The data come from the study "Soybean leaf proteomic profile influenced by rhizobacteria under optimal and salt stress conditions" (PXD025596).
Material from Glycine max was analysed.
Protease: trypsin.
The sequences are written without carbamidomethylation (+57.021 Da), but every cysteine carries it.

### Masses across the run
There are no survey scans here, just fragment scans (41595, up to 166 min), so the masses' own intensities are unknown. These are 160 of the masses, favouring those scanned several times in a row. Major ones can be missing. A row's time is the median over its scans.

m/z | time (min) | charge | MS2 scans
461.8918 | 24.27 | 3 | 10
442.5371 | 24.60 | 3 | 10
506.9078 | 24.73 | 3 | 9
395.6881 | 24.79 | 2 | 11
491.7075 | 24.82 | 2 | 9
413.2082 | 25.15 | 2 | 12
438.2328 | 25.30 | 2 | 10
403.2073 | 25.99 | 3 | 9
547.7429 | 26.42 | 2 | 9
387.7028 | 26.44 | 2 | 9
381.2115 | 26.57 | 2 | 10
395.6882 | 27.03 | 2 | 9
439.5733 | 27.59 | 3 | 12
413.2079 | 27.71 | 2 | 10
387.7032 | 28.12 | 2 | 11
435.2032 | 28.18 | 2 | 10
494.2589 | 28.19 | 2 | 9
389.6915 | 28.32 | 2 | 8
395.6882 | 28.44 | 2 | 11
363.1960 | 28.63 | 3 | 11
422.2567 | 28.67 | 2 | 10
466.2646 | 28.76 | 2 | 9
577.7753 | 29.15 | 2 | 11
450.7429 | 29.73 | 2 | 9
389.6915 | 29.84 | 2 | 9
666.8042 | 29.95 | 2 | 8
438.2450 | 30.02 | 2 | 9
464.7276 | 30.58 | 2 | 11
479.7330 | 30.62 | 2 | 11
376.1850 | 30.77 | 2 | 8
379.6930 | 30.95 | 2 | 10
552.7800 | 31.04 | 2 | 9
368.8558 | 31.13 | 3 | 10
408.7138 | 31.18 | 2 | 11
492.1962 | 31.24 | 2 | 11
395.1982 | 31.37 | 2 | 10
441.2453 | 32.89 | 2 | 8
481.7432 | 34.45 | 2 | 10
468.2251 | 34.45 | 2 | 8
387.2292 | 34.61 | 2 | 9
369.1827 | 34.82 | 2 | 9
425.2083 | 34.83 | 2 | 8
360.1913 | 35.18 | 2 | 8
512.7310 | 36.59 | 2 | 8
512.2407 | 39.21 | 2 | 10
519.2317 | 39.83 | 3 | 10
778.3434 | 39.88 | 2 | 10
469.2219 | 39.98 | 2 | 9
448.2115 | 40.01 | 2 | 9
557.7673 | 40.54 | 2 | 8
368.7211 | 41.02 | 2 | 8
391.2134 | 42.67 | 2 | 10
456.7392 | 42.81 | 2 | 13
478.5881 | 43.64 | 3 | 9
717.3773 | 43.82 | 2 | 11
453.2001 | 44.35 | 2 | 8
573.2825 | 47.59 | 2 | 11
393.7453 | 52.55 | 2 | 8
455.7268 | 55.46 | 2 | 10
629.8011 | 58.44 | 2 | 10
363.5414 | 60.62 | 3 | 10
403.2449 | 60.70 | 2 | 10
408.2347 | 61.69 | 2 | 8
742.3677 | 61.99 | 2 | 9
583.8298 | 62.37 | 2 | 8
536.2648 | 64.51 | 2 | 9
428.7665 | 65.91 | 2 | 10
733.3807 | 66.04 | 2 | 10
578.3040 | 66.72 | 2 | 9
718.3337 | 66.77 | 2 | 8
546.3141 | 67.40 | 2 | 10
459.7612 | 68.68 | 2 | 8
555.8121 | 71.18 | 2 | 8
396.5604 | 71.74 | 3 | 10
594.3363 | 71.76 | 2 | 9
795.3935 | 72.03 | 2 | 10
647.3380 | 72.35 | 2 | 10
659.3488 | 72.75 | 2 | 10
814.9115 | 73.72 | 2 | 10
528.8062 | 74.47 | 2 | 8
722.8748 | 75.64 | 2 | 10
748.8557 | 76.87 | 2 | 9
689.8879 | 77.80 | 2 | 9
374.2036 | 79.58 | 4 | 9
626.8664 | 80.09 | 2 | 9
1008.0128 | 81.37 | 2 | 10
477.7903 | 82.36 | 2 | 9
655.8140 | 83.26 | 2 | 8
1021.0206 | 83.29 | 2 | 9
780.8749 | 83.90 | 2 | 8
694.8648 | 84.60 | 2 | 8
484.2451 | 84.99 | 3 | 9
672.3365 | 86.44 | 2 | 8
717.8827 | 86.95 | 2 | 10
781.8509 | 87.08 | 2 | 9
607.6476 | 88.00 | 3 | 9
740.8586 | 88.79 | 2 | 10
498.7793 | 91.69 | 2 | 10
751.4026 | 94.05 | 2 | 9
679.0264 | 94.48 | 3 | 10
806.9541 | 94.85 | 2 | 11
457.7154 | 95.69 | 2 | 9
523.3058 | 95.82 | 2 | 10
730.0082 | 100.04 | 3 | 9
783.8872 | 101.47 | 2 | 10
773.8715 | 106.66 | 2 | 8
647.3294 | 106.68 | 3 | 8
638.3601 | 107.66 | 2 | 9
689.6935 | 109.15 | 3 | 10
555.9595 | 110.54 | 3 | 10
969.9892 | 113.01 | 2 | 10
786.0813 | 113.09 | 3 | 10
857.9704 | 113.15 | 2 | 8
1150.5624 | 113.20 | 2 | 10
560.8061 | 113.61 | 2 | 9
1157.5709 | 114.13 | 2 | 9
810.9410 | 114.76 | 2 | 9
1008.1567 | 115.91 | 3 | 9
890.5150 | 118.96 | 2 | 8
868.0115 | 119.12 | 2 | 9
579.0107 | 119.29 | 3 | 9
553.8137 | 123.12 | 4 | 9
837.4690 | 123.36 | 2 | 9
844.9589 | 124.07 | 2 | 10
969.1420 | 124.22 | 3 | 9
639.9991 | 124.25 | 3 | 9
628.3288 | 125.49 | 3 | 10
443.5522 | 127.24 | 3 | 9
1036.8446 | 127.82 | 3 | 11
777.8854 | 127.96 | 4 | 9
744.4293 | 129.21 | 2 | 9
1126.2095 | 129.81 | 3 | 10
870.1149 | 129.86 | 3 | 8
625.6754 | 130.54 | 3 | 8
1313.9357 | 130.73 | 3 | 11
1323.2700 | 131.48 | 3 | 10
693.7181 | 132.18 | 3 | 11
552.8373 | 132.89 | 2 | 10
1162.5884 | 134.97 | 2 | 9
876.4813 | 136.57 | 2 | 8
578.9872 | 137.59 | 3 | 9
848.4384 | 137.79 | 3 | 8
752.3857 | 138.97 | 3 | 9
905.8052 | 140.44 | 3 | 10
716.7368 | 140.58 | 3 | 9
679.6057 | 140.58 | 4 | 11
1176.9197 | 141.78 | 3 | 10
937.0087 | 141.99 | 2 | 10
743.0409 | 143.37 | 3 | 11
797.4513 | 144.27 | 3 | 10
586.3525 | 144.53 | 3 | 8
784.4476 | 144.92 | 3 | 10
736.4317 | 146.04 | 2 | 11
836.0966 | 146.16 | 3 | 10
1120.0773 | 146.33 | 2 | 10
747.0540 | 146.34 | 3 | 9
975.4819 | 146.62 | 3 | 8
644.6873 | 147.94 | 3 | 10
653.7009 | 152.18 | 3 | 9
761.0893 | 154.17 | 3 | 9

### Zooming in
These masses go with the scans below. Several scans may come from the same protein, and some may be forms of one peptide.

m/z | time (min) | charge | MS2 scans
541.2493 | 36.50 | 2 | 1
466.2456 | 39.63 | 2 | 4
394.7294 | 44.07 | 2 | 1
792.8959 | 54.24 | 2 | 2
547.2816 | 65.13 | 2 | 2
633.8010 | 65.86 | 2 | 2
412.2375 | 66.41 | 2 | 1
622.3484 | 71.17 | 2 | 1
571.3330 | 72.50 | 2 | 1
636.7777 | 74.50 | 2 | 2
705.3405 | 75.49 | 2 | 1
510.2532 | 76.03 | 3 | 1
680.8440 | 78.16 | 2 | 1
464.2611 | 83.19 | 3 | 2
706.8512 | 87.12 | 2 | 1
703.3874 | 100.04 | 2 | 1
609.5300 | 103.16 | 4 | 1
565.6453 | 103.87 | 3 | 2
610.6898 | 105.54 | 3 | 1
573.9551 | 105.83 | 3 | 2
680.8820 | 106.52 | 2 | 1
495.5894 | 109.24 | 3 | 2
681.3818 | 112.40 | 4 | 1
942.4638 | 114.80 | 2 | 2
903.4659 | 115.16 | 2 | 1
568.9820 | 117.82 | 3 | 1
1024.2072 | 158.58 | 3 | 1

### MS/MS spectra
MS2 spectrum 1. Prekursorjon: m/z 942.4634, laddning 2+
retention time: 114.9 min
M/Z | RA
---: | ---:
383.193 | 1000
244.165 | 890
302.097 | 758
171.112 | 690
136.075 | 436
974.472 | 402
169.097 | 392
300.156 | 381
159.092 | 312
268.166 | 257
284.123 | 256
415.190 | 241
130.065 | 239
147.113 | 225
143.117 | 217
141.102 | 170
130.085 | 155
Best match: IGEDPAVDIWMADNLPK, high
Labelled peaks:
- y1-17, 130.085
- internal PA-28, 141.102
- a2, 143.117
- y1, 147.113
- imm. W, 159.092
- internal PA, 169.097
- b2, 171.112
- y2, 244.165
- internal PAV, 268.166
- internal DPA, 284.123
- b3, 300.156
- internal GED, 302.097
- internal DPAV, 383.193
- b4, 415.190
- y8, 974.472

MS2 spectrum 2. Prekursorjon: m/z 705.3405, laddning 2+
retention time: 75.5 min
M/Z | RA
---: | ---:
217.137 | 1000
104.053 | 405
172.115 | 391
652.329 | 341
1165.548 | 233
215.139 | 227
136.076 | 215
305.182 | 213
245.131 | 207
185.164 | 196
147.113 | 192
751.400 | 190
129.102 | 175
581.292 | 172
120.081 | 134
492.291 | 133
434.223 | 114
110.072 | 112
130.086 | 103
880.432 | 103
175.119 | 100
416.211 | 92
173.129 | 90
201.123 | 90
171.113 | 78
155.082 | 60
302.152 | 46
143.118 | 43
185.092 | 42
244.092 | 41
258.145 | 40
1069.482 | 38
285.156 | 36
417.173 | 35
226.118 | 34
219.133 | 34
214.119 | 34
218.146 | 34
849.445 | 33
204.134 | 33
Best match: MLGNNEVAFESAK, very high
Labelled peaks:
- imm. M, 104.053
- imm. F, 120.081
- y1-18, 129.102
- y1-17, 130.086
- internal LG-28, 143.118
- y1, 147.113
- internal LG, 171.113
- y2-17, 201.123
- a2, 217.137
- internal NE, 244.092
- b2, 245.131
- internal LGN, 285.156
- b3, 302.152
- y3, 305.182
- y4-18, 416.211
- y4, 434.223
- y5, 581.292
- y6, 652.329
- y7, 751.400
- y8, 880.432
- y11, 1165.548

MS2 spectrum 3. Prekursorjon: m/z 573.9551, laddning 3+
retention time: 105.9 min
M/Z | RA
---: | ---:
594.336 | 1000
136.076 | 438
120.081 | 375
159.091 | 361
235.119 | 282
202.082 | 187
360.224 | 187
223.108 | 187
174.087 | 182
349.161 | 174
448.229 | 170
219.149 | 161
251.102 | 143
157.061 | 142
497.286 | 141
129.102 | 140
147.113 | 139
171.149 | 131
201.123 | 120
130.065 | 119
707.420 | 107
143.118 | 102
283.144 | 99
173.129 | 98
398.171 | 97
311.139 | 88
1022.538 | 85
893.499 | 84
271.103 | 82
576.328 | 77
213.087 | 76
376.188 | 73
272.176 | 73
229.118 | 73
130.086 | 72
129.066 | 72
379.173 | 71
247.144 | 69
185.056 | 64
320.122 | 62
Best match: NSSYFVEWIPHNVK, very high
Labelled peaks:
- imm. F, 120.081
- y1-18, 129.102
- y1-17, 130.086
- imm. Y, 136.076
- y1, 147.113
- imm. W, 159.091
- a2, 174.087
- b2-17, 185.056
- internal VE-28, 201.123
- b2, 202.082
- internal FV-28, 219.149
- internal SY-28, 223.108
- internal VE, 229.118
- internal PH, 235.119
- internal FV, 247.144
- internal SY, 251.102
- b3-18, 271.103
- internal YF-28, 283.144
- internal YF, 311.139
- internal PHN, 349.161
- y3, 360.224
- internal FVE, 376.188
- internal SYF, 398.171
- internal PHNV, 448.229
- y4, 497.286
- y5, 594.336
- y6, 707.420
- y7, 893.499
- y8, 1022.538

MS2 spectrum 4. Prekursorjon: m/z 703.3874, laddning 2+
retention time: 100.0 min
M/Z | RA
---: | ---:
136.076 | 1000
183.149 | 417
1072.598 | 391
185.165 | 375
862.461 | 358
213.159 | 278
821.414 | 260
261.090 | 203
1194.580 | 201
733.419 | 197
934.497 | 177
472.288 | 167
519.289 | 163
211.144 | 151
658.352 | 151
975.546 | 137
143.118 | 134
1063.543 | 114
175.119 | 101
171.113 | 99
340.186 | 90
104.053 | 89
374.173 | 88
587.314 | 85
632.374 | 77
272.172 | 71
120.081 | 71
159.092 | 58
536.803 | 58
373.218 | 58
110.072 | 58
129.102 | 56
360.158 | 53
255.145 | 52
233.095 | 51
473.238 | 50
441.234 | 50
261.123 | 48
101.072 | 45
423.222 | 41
Best match: GLYPIETISTVGR, very high
Labelled peaks:
- imm. Y, 136.076
- a2, 143.118
- b2, 171.113
- y1, 175.119
- internal PI-28, 183.149
- internal PI, 211.144
- internal YP, 261.123
- internal PIE, 340.186
- y8-17^2+, 423.222
- internal PIET, 441.234
- y5, 519.289
- y10^2+, 536.803
- y6, 632.374
- y7, 733.419
- y8, 862.461
- y9, 975.546
- y10, 1072.598
Probable co-eluting peptide: IVMELYADVTPR (2+, m/z 703.87): b2 213.159, y2 272.172, y3 373.218, y4 472.288, y5 587.314, y6 658.352, y7 821.414, y8 934.497, y9 1063.543, y10 1194.580

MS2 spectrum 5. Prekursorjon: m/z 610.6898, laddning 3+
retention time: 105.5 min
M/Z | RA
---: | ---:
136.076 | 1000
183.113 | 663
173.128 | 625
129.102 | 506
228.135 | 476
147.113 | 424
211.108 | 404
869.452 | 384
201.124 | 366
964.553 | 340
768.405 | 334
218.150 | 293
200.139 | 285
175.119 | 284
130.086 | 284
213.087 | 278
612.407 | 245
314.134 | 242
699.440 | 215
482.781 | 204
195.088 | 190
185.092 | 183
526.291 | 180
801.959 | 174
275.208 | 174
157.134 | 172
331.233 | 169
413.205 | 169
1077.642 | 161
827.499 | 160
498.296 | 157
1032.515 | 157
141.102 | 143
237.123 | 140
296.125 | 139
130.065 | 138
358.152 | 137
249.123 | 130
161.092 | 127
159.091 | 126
Best match: LNPDTVLLHQSPLALAK, very high
Labelled peaks:
- y1-18, 129.102
- y1-17, 130.086
- y1, 147.113
- a2, 200.139
- y2-17, 201.124
- b2-17, 211.108
- y2, 218.150
- b2, 228.135
- internal PDT-18, 296.125
- internal PDT, 314.134
- y3, 331.233
- internal PDTV, 413.205
- y9^2+, 482.781
- internal PDTVL, 526.291
- y6, 612.407
- y7, 699.440
- y15^2+, 801.959
- y8, 827.499
- y9, 964.553
- y10, 1077.642

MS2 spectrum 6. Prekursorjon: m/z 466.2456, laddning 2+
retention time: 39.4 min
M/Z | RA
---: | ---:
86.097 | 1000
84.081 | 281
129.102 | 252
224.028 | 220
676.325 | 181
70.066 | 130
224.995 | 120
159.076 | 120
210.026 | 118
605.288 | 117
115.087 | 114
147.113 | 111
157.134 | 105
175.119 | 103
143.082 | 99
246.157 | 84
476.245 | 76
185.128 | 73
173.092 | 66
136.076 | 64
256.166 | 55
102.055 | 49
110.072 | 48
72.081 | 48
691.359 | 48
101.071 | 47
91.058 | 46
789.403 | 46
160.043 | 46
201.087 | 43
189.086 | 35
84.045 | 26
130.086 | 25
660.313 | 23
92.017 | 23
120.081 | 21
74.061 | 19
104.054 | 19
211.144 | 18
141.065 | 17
Best match: AALAETEAR, very high
Labelled peaks:
- imm. T, 74.061
- imm. E-18, 84.045
- imm. L/I, 86.097
- imm. E, 102.055
- a2, 115.087
- b2, 143.082
- internal AL-28, 157.134
- internal AE-28, 173.092
- y1, 175.119
- internal AL, 185.128
- internal AE, 201.087
- y2, 246.157
- b3, 256.166
- y4, 476.245
- y5, 605.288
- y6, 676.325
- y7, 789.403

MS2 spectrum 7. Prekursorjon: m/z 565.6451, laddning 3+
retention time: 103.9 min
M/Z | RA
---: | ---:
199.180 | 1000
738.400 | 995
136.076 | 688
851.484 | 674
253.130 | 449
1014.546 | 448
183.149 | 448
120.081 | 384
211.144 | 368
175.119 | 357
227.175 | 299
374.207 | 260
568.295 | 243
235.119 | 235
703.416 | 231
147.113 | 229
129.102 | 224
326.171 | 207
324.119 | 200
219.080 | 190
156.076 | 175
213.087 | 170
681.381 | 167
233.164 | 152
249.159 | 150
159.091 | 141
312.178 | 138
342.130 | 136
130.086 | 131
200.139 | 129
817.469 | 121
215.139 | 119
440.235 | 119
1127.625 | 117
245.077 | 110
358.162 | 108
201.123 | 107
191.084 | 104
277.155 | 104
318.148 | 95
Best match: LLEDPLYLGLQQHR, very high
Labelled peaks:
- imm. Y, 136.076
- y1, 175.119
- internal PL-28, 183.149
- a2, 199.180
- internal PL, 211.144
- internal DP, 213.087
- b2, 227.175
- internal ED, 245.077
- internal LY-28, 249.159
- internal LY, 277.155
- y2, 312.178
- internal EDP-18, 324.119
- internal DPL, 326.171
- internal EDP, 342.130
- internal LED, 358.162
- internal PLY, 374.207
- y3, 440.235
- b5, 568.295
- b6, 681.381
- y6, 738.400
- y7, 851.484
- b9, 1014.546
- b10, 1127.625

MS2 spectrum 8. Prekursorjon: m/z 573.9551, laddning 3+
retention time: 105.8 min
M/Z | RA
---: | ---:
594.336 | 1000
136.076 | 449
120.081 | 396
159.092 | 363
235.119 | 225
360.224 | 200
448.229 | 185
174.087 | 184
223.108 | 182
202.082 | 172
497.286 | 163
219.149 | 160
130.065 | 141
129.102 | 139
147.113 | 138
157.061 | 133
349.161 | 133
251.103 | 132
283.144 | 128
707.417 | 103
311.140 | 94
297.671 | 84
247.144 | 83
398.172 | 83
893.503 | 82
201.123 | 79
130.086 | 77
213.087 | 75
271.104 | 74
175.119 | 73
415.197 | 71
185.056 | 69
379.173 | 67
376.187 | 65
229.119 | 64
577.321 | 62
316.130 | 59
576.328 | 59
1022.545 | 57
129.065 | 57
Same precursor as scan 3 and at about the same time. Recurring here: scan 3's b2, y1, y3, y4, y5, y6, y7 and y8.
Best match: NSSYFVEWIPHNVK, very high
Labelled peaks:
- imm. F, 120.081
- y1-18, 129.102
- y1-17, 130.086
- imm. Y, 136.076
- y1, 147.113
- imm. W, 159.092
- a2, 174.087
- b2-17, 185.056
- internal VE-28, 201.123
- b2, 202.082
- internal FV-28, 219.149
- internal SY-28, 223.108
- internal VE, 229.119
- internal PH, 235.119
- internal FV, 247.144
- internal SY, 251.103
- b3-18, 271.104
- internal YF-28, 283.144
- y5^2+, 297.671
- internal YF, 311.140
- internal EW, 316.130
- internal PHN, 349.161
- y3, 360.224
- internal FVE, 376.187
- internal SYF, 398.172
- internal VEW, 415.197
- internal PHNV, 448.229
- y4, 497.286
- y5, 594.336
- y6, 707.417
- y7, 893.503
- y8, 1022.545

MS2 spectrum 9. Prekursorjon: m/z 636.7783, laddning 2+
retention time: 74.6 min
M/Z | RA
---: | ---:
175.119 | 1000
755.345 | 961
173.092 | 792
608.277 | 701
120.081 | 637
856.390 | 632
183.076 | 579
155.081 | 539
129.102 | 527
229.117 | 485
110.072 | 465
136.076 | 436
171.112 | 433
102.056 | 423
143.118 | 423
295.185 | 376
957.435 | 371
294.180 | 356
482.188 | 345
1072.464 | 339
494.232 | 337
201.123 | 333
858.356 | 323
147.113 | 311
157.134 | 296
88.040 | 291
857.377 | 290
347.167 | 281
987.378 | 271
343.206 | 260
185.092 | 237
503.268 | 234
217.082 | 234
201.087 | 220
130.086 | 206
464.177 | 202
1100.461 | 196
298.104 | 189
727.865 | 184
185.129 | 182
Best match: EADTTFNFGDR, very high
Labelled peaks:
- imm. D, 88.040
- a1, 102.056
- imm. F, 120.081
- a2, 173.092
- y1, 175.119
- b2-18, 183.076
- b2, 201.087
- internal DT, 217.082
- b3-18, 298.104
- y3, 347.167
- y4, 494.232
- y5, 608.277
- y6, 755.345
- y7, 856.390
- y8, 957.435
- y9, 1072.464

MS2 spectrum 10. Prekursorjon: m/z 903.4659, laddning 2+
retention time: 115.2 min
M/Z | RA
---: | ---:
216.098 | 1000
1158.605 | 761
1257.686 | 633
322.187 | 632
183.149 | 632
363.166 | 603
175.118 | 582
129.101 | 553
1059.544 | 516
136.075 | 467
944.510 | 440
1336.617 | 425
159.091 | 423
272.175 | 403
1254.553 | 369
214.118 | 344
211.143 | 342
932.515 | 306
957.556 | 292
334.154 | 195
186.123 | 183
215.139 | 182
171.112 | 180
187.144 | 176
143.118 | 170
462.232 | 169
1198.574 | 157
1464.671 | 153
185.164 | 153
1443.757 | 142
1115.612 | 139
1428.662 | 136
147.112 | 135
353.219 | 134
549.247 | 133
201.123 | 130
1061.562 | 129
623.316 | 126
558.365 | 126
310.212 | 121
Best match: SQFWVVDAQGLITEGR, very high
Labelled peaks:
- internal GL-28, 143.118
- imm. W, 159.091
- internal GL, 171.112
- y1, 175.118
- internal IT-28, 187.144
- internal IT, 215.139
- b2, 216.098
- internal FW, 334.154
- b3, 363.166
- y4, 462.232
- b4, 549.247
- y9, 944.510
- y10, 1059.544
- y11, 1158.605
- y12, 1257.686
- y13, 1443.757

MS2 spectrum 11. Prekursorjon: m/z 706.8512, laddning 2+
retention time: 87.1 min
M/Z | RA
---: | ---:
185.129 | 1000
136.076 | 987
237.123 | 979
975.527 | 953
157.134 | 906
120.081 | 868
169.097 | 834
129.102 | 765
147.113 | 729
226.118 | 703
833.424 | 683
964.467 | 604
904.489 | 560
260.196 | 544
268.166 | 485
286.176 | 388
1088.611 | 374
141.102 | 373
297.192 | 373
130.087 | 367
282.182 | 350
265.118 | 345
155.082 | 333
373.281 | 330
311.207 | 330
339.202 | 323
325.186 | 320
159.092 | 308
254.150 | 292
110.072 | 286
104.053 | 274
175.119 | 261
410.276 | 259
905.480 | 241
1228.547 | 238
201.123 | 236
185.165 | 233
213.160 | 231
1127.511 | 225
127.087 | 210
Best match: LATYMSEEEVLK, very high
Labelled peaks:
- imm. M, 104.053
- y1-18, 129.102
- y1-17, 130.087
- imm. Y, 136.076
- y1, 147.113
- a2, 157.134
- b2, 185.129
- y2, 260.196
- b3-18, 268.166
- b3, 286.176
- y7, 833.424
- y8, 964.467

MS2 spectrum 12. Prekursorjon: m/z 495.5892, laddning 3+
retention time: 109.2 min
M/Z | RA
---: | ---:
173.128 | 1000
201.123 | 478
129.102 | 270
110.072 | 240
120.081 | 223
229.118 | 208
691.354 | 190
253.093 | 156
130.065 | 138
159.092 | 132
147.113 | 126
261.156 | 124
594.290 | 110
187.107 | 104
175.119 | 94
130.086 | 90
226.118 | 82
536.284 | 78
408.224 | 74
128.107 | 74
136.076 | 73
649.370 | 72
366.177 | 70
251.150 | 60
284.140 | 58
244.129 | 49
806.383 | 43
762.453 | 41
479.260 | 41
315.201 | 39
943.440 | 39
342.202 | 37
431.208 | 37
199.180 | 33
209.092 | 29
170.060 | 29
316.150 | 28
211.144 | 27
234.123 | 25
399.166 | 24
Best match: SLDILHDPWFNK, very high
Labelled peaks:
- imm. H, 110.072
- imm. F, 120.081
- y1-18, 129.102
- y1-17, 130.086
- y1, 147.113
- imm. W, 159.092
- a2, 173.128
- b2, 201.123
- internal LD, 229.118
- y2-17, 244.129
- internal LH, 251.150
- internal HD, 253.093
- y2, 261.156
- internal PW, 284.140
- b3, 316.150
- internal LDI, 342.202
- internal LHD, 366.177
- internal DPW, 399.166
- y3, 408.224
- internal PWF, 431.208
- internal DILH, 479.260
- y5, 691.354
- y6, 806.383
- y7, 943.440

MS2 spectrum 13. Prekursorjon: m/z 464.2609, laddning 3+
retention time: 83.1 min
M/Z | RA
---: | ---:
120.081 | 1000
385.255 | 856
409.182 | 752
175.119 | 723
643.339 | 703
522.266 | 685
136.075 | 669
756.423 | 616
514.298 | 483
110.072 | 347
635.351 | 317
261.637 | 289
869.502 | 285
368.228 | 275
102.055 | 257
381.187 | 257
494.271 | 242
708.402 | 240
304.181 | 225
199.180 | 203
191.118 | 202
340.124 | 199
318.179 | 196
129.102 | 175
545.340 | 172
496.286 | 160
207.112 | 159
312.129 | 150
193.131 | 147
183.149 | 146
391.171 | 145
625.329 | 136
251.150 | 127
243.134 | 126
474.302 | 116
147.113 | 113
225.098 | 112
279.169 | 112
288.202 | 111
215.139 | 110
Best match: HSSPLLLEEPIR, moderate; or PSSHLLLEEPIR, very low
The evidence is split between these peptides.
Labelled peaks (best match):
- imm. E, 102.055
- imm. H, 110.072
- y1, 175.119
- y3^2+, 193.131
- internal LE-28, 215.139
- b2, 225.098
- internal LE, 243.134
- b5^2+, 261.637
- y2, 288.202
- b3, 312.129
- b6^2+, 318.179
- y3-17, 368.228
- a4, 381.187
- y3, 385.255
- b4-18, 391.171
- b4, 409.182
- a5, 494.271
- y4-18, 496.286
- y4, 514.298
- b5, 522.266
- y5-18, 625.329
- b6, 635.351
- y5, 643.339
- y6, 756.423
- y7, 869.502

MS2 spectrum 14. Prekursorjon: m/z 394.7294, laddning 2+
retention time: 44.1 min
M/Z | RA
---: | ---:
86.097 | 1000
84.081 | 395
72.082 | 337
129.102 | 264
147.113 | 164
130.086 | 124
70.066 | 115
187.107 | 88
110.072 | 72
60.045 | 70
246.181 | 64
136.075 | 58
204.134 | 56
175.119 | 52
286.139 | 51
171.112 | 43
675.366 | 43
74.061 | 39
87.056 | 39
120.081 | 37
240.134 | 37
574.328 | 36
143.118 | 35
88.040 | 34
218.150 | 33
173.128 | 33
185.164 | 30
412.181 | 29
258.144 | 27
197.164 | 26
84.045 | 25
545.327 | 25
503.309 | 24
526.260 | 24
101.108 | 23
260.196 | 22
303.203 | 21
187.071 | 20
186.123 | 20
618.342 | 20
Best match: LGDASVVK, very high
Labelled peaks:
- imm. S, 60.045
- imm. V, 72.082
- imm. K-17, 84.081
- imm. L/I, 86.097
- imm. D, 88.040
- imm. K, 101.108
- y1-18, 129.102
- y1-17, 130.086
- a2, 143.118
- y1, 147.113
- b2, 171.112
- internal DA, 187.071
- internal SV, 187.107
- y2, 246.181
- a3, 258.144
- b3, 286.139
- y6, 618.342
- y7, 675.366

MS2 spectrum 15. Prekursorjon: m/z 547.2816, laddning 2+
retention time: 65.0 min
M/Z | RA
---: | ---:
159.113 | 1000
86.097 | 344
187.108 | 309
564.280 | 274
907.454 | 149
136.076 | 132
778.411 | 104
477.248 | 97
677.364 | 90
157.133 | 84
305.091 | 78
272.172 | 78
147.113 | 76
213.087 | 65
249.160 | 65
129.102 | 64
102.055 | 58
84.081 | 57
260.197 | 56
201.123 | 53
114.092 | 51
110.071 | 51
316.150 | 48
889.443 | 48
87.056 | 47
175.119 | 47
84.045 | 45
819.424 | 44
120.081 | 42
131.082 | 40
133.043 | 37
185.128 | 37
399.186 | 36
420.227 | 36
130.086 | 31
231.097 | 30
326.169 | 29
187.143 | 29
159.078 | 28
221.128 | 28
Best match: SVETISGCLK, very high
Labelled peaks:
- imm. E-18, 84.045
- imm. K-17, 84.081
- imm. L/I, 86.097
- imm. E, 102.055
- y1-18, 129.102
- y1-17, 130.086
- imm. C(cam), 133.043
- y1, 147.113
- a2, 159.113
- b2, 187.108
- internal IS, 201.123
- internal ET-18, 213.087
- internal ET, 231.097
- y2, 260.197
- internal SGC, 305.091
- b3, 316.150
- b4-18, 399.186
- y3, 420.227
- y4, 477.248
- y5, 564.280
- y6, 677.364
- y7, 778.411
- y8-18, 889.443
- y8, 907.454

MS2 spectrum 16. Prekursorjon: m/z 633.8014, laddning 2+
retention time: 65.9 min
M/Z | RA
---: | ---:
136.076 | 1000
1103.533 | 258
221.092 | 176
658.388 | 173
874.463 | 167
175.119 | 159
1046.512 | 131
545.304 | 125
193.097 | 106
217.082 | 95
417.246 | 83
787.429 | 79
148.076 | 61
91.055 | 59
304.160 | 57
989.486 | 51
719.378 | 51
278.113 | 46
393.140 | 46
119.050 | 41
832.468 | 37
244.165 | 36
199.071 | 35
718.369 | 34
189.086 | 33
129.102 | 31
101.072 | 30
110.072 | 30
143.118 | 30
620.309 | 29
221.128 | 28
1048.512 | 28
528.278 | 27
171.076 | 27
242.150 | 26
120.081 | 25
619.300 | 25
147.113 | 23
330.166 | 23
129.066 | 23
Best match: YGGDSELQLER, very high
Labelled peaks:
- imm. Q, 101.072
- imm. Y, 136.076
- y1, 175.119
- internal SE-28, 189.086
- a2, 193.097
- internal SE-18, 199.071
- internal SE, 217.082
- b2, 221.092
- internal LQ, 242.150
- b3, 278.113
- y2, 304.160
- internal SEL, 330.166
- b4, 393.140
- y3, 417.246
- y4-17, 528.278
- y4, 545.304
- y5, 658.388
- y6, 787.429
- y7, 874.463
- y8, 989.486
- y9, 1046.512
- y10, 1103.533

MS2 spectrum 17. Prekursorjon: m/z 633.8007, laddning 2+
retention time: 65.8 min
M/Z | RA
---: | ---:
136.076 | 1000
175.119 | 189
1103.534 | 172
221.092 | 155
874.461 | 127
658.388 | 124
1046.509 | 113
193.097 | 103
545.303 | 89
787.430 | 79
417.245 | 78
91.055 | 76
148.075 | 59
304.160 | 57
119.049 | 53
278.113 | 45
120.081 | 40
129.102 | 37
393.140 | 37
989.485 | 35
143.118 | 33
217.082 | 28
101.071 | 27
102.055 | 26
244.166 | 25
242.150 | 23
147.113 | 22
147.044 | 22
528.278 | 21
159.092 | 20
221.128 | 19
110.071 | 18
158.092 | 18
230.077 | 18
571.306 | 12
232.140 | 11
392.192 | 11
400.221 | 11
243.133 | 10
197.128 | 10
The same precursor as scan 16 and at about the same time. Recurring here: that scan's y3, y4, y5, y6, y7, y8, y9 and y10.
Best match: YGGDSELQLER, very high
Labelled peaks:
- imm. Q, 101.071
- imm. E, 102.055
- imm. Y, 136.076
- y1-17, 158.092
- y1, 175.119
- a2, 193.097
- internal SE, 217.082
- b2, 221.092
- internal GGD, 230.077
- internal LQ, 242.150
- internal EL, 243.133
- b3, 278.113
- y2, 304.160
- b4, 393.140
- y3-17, 400.221
- y3, 417.245
- y4-17, 528.278
- y4, 545.303
- y5, 658.388
- y6, 787.430
- y7, 874.461
- y8, 989.485
- y9, 1046.509
- y10, 1103.534

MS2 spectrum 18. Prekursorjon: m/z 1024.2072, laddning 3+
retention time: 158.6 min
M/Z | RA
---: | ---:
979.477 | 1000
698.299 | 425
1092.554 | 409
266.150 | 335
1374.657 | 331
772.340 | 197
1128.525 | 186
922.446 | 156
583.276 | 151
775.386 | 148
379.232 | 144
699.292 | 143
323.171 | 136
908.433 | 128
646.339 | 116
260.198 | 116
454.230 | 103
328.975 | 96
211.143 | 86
Best match: FVPLNEEDPIYGPPALLLLGFEADEALK, high
Labelled peaks:
- internal PL, 211.143
- y2, 260.198
- internal PPA, 266.150
- internal GPPA, 323.171
- internal PPAL, 379.232
- internal PLNE, 454.230
- internal PLNEE, 583.276
- y6, 646.339
- internal PLNEED, 698.299
- y7, 775.386
- y8, 922.446
- y9, 979.477
- y10, 1092.554
- b12, 1374.657

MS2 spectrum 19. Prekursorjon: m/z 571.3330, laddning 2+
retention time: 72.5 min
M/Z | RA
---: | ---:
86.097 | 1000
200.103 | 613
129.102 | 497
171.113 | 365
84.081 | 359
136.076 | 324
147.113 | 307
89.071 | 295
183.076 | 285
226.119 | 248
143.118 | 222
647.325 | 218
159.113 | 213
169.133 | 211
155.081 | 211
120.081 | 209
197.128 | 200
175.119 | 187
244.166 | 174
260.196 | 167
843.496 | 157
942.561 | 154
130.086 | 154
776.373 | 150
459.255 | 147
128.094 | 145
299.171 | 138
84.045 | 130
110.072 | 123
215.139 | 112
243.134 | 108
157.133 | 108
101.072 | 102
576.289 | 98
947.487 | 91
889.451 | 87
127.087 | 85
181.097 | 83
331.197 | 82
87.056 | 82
Best match: AQVASLIGASPK, very high
Labelled peaks:
- imm. Q-17, 84.045
- imm. K-17, 84.081
- imm. L/I, 86.097
- imm. Q, 101.072
- y1-18, 129.102
- y1-17, 130.086
- y1, 147.113
- b2-17, 183.076
- b2, 200.103
- y2, 244.166
- b3, 299.171
- y3, 331.197
- y5, 459.255
- y9, 843.496
- y10, 942.561

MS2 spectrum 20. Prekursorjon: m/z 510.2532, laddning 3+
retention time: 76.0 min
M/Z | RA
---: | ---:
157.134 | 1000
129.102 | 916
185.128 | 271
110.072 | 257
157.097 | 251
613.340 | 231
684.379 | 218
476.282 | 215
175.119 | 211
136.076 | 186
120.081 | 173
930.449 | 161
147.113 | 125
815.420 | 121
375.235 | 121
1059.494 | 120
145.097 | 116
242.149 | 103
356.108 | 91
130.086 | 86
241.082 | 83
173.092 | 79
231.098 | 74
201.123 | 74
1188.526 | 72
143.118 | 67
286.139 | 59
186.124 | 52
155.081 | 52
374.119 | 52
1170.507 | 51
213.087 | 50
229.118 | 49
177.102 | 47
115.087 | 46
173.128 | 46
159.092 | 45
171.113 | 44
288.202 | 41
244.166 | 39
Best match: ALGVEEDMAHTSIR, very high
Labelled peaks:
- imm. H, 110.072
- internal GV-28, 129.102
- internal LG-28, 143.118
- internal GV, 157.097
- a2, 157.134
- internal LG, 171.113
- internal SI-28, 173.128
- y1, 175.119
- b2, 185.128
- internal SI, 201.123
- internal VE, 229.118
- b3, 242.149
- internal GVE, 286.139
- y2, 288.202
- internal EED-18, 356.108
- internal EED, 374.119
- y3, 375.235
- y4, 476.282
- y5, 613.340
- y6, 684.379
- y7, 815.420
- y8, 930.449
- y9, 1059.494
- y10, 1188.526

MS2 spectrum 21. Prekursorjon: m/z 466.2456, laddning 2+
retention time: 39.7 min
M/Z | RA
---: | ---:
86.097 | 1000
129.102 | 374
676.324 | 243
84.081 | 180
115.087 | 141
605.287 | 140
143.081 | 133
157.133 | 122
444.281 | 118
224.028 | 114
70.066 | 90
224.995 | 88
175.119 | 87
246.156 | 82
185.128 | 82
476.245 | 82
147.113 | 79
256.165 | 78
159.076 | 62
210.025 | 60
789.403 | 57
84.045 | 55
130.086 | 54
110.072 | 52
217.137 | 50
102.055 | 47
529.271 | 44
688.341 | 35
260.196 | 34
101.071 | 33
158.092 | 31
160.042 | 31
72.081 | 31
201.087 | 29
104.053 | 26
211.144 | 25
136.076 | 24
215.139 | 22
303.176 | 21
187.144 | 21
Same precursor as scan 6 and at about the same time. Recurring here: that scan's b2, b3, y1, y2, y4, y5, y6 and y7.
Best match: AALAETEAR, very high
Labelled peaks:
- imm. E-18, 84.045
- imm. L/I, 86.097
- imm. E, 102.055
- a2, 115.087
- b2, 143.081
- internal AL-28, 157.133
- y1-17, 158.092
- y1, 175.119
- internal AL, 185.128
- internal AE, 201.087
- y2, 246.156
- b3, 256.165
- y4, 476.245
- y5, 605.287
- y6, 676.324
- y7, 789.403

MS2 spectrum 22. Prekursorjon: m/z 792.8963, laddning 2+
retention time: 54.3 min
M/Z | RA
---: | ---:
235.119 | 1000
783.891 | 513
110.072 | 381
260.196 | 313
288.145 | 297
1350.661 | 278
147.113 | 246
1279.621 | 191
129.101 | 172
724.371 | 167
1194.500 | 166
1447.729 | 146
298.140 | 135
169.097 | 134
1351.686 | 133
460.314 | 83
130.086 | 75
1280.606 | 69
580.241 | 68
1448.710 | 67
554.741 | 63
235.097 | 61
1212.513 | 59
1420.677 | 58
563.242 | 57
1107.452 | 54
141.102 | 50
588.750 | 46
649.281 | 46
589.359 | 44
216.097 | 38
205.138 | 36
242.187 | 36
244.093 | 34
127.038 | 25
Best match: HPAESTSATNESILK, very high
Labelled peaks:
- imm. H, 110.072
- y1-18, 129.101
- y1-17, 130.086
- internal PA-28, 141.102
- y1, 147.113
- internal PA, 169.097
- internal TN, 216.097
- b2, 235.119
- y2-18, 242.187
- internal NE, 244.093
- y2, 260.196
- b3-18, 288.145
- internal PAE, 298.140
- y4, 460.314
- b11^2+, 563.242
- y5, 589.359
- y14^2+, 724.371
- parent-18^2+, 783.891
- b11-18, 1107.452
- b12-18, 1194.500
- b12, 1212.513
- y12, 1279.621
- y13, 1350.661
- b14-18, 1420.677
- y14, 1447.729

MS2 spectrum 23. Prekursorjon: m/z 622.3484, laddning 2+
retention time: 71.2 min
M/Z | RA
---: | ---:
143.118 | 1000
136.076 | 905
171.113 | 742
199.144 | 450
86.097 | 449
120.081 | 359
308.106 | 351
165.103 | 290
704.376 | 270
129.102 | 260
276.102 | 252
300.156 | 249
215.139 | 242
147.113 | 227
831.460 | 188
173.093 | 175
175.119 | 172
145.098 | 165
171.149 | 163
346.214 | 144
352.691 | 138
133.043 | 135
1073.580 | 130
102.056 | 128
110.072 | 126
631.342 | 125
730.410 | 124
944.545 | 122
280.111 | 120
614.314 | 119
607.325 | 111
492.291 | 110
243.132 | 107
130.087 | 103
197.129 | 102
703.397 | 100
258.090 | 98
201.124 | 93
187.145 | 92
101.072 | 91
Best match: AVELTVQQVEK, very high
Labelled peaks:
- imm. L/I, 86.097
- imm. Q, 101.072
- imm. E, 102.056
- y1-18, 129.102
- y1-17, 130.087
- a2, 143.118
- y1, 147.113
- b2, 171.113
- b3, 300.156
- y5-17, 614.314
- y5, 631.342
- y6, 730.410
- y7, 831.460
- y8, 944.545
- y9, 1073.580

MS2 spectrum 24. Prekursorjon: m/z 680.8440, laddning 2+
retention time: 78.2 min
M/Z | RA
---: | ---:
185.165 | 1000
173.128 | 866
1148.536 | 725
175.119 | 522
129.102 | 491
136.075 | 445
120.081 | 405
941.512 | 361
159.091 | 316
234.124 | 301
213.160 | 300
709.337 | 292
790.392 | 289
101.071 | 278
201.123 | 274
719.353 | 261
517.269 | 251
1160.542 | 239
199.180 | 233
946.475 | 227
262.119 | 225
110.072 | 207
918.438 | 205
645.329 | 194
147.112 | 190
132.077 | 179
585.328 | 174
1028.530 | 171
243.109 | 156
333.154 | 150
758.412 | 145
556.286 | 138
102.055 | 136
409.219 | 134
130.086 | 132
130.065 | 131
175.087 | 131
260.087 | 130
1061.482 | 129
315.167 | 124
Best match: IVSDGMLQAAAER, high
Labelled peaks:
- imm. Q, 101.071
- imm. E, 102.055
- y1, 175.119
- a2, 185.165
- b2, 213.160
- internal SDG, 260.087
- y5, 517.269
- y6, 645.329
- y7, 758.412
- y9, 946.475
- y11, 1148.536

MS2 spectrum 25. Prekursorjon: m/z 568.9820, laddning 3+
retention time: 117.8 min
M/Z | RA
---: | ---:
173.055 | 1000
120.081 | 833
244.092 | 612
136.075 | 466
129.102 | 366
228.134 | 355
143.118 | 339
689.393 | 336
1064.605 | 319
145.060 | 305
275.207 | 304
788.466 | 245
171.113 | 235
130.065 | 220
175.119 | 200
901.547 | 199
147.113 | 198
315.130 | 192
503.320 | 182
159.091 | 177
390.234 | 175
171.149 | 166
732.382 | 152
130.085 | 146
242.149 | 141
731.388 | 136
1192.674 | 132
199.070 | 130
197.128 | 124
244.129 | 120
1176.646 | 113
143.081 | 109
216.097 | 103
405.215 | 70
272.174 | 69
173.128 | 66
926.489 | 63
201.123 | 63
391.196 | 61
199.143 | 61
Best match: DGAAVVQYLVWLDKK, very high
Labelled peaks:
- y1-18, 129.102
- y1-17, 130.085
- imm. Y, 136.075
- internal AA, 143.081
- internal AV-28, 143.118
- a2, 145.060
- y1, 147.113
- imm. W, 159.091
- internal AV, 171.113
- internal VV-28, 171.149
- b2, 173.055
- internal VV, 199.143
- a3, 216.097
- internal VQ, 228.134
- internal AAV, 242.149
- b3, 244.092
- internal DK, 244.129
- y2, 275.207
- b4, 315.130
- y3, 390.234
- internal VQY, 391.196
- internal QYL, 405.215
- y4, 503.320
- y5, 689.393
- y6, 788.466
- y7, 901.547
- y8, 1064.605
- y9, 1192.674

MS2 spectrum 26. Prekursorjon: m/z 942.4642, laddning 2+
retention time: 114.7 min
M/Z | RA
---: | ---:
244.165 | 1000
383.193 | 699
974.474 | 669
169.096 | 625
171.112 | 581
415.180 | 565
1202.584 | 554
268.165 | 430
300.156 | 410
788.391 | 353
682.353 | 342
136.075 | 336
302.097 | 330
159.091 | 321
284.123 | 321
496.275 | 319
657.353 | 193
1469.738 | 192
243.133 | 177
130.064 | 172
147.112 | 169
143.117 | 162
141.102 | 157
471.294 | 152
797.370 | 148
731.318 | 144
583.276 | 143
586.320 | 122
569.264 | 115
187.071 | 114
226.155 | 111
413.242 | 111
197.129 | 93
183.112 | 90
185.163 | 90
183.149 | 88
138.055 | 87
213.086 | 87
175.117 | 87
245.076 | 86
The same precursor as scan 1 and at about the same time. Shared peaks include scan 1's b2, b3, b4, y1, y2 and y8.
Best match: IGEDPAVDIWMADNLPK, very high
Labelled peaks:
- internal PA-28, 141.102
- a2, 143.117
- y1, 147.112
- imm. W, 159.091
- internal PA, 169.096
- b2, 171.112
- internal GE, 187.071
- internal DP, 213.086
- y2-18, 226.155
- y2, 244.165
- internal ED, 245.076
- internal PAV, 268.165
- internal DPA, 284.123
- b3, 300.156
- internal GED, 302.097
- internal DPAV, 383.193
- b4, 415.180
- y4, 471.294
- internal PAVDI, 496.275
- b6, 583.276
- y5, 586.320
- y6, 657.353
- internal PAVDIW, 682.353
- y7, 788.391
- b8, 797.370
- y8, 974.474
- y10, 1202.584
- y13, 1469.738

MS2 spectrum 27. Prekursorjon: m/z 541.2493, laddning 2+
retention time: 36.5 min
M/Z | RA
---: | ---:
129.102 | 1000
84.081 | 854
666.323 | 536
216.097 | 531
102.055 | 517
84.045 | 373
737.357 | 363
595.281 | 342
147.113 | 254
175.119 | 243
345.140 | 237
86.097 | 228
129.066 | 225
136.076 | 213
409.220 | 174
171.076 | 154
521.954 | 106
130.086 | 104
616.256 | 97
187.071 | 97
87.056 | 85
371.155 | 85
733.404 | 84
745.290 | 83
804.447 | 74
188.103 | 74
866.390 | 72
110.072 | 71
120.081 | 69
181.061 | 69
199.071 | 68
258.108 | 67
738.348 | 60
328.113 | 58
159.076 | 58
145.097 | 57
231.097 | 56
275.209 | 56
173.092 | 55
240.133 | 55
Best match: TNEAAGEYAR, very high
Labelled peaks:
- imm. E-18, 84.045
- imm. N, 87.056
- imm. E, 102.055
- imm. Y, 136.076
- y1, 175.119
- a2, 188.103
- b2-17, 199.071
- b2, 216.097
- internal AGE, 258.108
- b3-17, 328.113
- b3, 345.140
- y3, 409.220
- y5, 595.281
- y6, 666.323
- y7, 737.357
- y8, 866.390

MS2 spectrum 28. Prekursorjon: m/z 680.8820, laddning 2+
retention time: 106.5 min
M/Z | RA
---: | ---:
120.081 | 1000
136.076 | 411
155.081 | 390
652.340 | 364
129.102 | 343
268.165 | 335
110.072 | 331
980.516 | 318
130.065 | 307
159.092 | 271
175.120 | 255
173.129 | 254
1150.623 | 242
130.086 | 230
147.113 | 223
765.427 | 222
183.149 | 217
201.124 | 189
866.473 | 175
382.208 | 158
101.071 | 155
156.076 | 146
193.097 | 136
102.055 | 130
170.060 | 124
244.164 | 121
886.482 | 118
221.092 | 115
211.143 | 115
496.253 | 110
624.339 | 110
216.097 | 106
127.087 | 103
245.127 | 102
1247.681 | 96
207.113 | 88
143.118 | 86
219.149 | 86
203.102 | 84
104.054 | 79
Best match: IPGLNTLGVSFSR, very high
Labelled peaks:
- imm. F, 120.081
- internal PG-28, 127.087
- internal PG, 155.081
- y1, 175.120
- a2, 183.149
- b2, 211.143
- internal NT, 216.097
- y2-17, 245.127
- b3, 268.165
- internal PGLN, 382.208
- y4, 496.253
- y12^2+, 624.339
- y6, 652.340
- y7, 765.427
- y8, 866.473
- y9, 980.516
- y11, 1150.623
- y12, 1247.681

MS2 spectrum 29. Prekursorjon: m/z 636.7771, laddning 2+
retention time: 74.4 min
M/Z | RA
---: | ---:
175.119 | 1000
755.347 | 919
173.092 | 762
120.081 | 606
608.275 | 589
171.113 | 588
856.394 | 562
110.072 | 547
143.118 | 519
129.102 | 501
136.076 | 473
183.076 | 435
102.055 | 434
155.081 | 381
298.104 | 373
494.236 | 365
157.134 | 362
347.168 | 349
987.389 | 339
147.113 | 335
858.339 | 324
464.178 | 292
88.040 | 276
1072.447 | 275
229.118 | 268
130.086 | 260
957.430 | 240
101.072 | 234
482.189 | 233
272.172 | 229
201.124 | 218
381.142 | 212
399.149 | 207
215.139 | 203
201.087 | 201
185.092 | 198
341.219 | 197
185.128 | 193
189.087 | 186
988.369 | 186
The same precursor as scan 9 and at about the same time. Recurring here: scan 9's b2, y1, y3, y4, y5, y6 and y7.
Best match: EADTTFNFGDR, very high
Labelled peaks:
- imm. D, 88.040
- a1, 102.055
- imm. F, 120.081
- a2, 173.092
- y1, 175.119
- b2-18, 183.076
- b2, 201.087
- b3-18, 298.104
- y3, 347.168
- b4-18, 399.149
- y4, 494.236
- y5, 608.275
- y6, 755.347
- y7, 856.394

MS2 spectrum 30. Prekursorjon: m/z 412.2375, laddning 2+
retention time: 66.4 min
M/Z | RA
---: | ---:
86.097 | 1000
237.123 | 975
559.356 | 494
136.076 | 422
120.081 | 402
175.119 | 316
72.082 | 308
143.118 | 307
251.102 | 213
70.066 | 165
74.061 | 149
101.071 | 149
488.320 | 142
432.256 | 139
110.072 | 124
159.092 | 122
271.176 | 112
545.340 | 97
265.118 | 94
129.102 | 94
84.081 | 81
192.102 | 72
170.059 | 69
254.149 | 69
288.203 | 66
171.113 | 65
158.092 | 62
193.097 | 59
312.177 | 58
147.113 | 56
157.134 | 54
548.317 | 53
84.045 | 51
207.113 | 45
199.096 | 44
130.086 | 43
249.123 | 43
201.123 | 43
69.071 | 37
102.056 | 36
Best match: TYASILR, very low; or TYASLIR, very low; or TYASLLR, very low
These differ only by I and L, which have the same mass.
Labelled peaks (best match):
- a1, 74.061
- imm. L/I, 86.097
- imm. Y, 136.076
- y1-17, 158.092
- y1, 175.119
- internal SI, 201.123
- a2, 237.123
- b2, 265.118
- y2-17, 271.176
- y2, 288.203
- y4, 488.320
- y5, 559.356

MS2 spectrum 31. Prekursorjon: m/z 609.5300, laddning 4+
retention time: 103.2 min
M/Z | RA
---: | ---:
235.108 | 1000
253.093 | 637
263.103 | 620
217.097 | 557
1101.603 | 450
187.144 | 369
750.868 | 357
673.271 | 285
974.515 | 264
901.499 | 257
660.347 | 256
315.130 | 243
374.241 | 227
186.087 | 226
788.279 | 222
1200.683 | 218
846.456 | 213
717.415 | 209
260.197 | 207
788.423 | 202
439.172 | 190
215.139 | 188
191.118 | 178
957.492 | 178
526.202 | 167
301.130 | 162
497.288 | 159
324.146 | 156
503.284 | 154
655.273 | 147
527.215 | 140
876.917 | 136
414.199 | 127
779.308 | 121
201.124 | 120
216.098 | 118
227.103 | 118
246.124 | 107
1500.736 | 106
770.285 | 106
Best match: FDFSWHDPEYHQETLENLK, very high
Labelled peaks:
- a2, 235.108
- y2, 260.197
- b2, 263.103
- y3, 374.241
- internal WHD, 439.172
- y4, 503.284
- internal SWHD, 526.202
- y6, 717.415
- y12^2+, 750.868
- y7, 846.456
- y14^2+, 876.917
- y8-17, 957.492
- y8, 974.515
- y12, 1500.736

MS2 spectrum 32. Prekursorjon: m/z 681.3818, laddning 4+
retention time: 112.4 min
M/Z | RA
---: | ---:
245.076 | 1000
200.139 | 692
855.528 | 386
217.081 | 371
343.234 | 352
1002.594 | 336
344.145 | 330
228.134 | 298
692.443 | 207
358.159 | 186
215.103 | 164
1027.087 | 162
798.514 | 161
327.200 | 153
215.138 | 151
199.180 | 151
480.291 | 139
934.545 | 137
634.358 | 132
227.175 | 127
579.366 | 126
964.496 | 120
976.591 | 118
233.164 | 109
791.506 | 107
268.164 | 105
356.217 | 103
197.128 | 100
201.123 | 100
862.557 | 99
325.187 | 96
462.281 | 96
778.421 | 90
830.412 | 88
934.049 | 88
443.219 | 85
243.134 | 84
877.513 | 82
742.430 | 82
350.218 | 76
Best match: NLVDEVWINRPPAEINAVIVHPVK, very high
Labelled peaks:
- a2, 200.139
- b2, 228.134
- b3, 327.200
- y3, 343.234
- internal VDE, 344.145
- internal IVH, 350.218
- y4-18, 462.281
- y4, 480.291
- y5, 579.366
- y6, 692.443
- y14^2+, 742.430
- y7, 791.506
- y8, 862.557
- y16^2+, 877.513
- y17^2+, 934.049
- y17^2+ isotope, 934.545
- y9, 976.591
- y18^2+, 1027.087

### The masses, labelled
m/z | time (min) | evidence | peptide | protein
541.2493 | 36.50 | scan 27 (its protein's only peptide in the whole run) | TNEAAGEYAR | Uncharacterized protein (A0A0R4J519) (rests on one peptide)
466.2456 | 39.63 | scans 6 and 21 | AALAETEAR | Xaa-Pro aminopeptidase (I1J8Y0)
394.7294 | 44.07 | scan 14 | LGDASVVK | Pyruvate kinase (I1L964)
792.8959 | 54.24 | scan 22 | HPAESTSATNESILK | Pyruvate kinase (I1L964)
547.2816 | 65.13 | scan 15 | SVETISGCLK | Pyruvate kinase (I1L964)
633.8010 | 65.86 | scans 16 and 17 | YGGDSELQLER | TUBB2
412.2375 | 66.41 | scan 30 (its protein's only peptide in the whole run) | TYASILR (I or L uncertain) | ABC transporter B family member 19 (I1N641) (rests on one peptide)
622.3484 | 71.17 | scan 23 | AVELTVQQVEK | cysteine desulfurase (I1J9H6)
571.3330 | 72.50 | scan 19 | AQVASLIGASPK | cysteine desulfurase (I1J9H6)
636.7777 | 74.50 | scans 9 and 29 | EADTTFNFGDR | Xaa-Pro aminopeptidase (I1J8Y0)
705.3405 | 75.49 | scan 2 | MLGNNEVAFESAK | Malic enzyme (I1JMI9)
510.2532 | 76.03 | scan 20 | ALGVEEDMAHTSIR | cysteine desulfurase (I1J9H6)
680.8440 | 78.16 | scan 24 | IVSDGMLQAAAER | Malic enzyme (I1JMI9)
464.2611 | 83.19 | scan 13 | HSSPLLLEEPIR (uncertain) | a variant or close relative of Pyruvate kinase (I1L964), if the peptide is right
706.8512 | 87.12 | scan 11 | LATYMSEEEVLK | Malic enzyme (I1JMI9)
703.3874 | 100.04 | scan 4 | GLYPIETISTVGR | Pyruvate kinase (I1L964)
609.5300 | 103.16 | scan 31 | FDFSWHDPEYHQETLENLK | Pyruvate kinase (I1L964)
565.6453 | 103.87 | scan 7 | LLEDPLYLGLQQHR | Malic enzyme (I1JMI9)
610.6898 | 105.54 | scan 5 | LNPDTVLLHQSPLALAK | a variant or close relative of Xaa-Pro aminopeptidase (I1J8Y0)
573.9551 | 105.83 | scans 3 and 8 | NSSYFVEWIPHNVK | TUBB2
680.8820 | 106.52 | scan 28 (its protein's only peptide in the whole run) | IPGLNTLGVSFSR | GER16 (rests on one peptide)
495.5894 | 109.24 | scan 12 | SLDILHDPWFNK | Malic enzyme (I1JMI9)
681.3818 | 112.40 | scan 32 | NLVDEVWINRPPAEINAVIVHPVK | Xaa-Pro aminopeptidase (I1J8Y0)
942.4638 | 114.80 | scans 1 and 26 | IGEDPAVDIWMADNLPK | Xaa-Pro aminopeptidase (I1J8Y0)
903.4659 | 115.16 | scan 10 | SQFWVVDAQGLITEGR | Malic enzyme (I1JMI9)
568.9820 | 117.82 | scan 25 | DGAAVVQYLVWLDKK | Xaa-Pro aminopeptidase (I1J8Y0)
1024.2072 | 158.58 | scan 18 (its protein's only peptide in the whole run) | FVPLNEEDPIYGPPALLLLGFEADEALK | Uncharacterized protein (A0A0R0EE89) (rests on one peptide)

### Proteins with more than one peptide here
- Scans 1, 5, 6, 9, 21, 25, 26, 29 and 32: 6 peptides of Xaa-Pro aminopeptidase (GLYMA_01G177700, I1J8Y0) or of its close relatives.
- Scans 2, 7, 10, 11, 12 and 24: 6 peptides of Malic enzyme (LOC100799344, I1JMI9). These scans cover residues 45-56, 242-255, 362-390 and 527-551 of its 622 residues.
- Scans 3, 8, 16 and 17: 2 peptides of Tubulin beta-2 chain (TUBB2, P12460). These scans cover residues 36-46 and 337-350 of its 449 residues.
- Scans 4, 14, 15, 22 and 31: 5 peptides of Pyruvate kinase (LOC100801466, I1L964). These scans cover residues 42-51, 59-77, 353-365, 476-490 and 514-521 of its 527 residues. Scan 13 may belong here too.
- Scans 19, 20 and 23: 3 peptides of cysteine desulfurase (LOC100785725, I1J9H6). These scans cover residues 108-119, 394-407 and 422-432 of its 457 residues.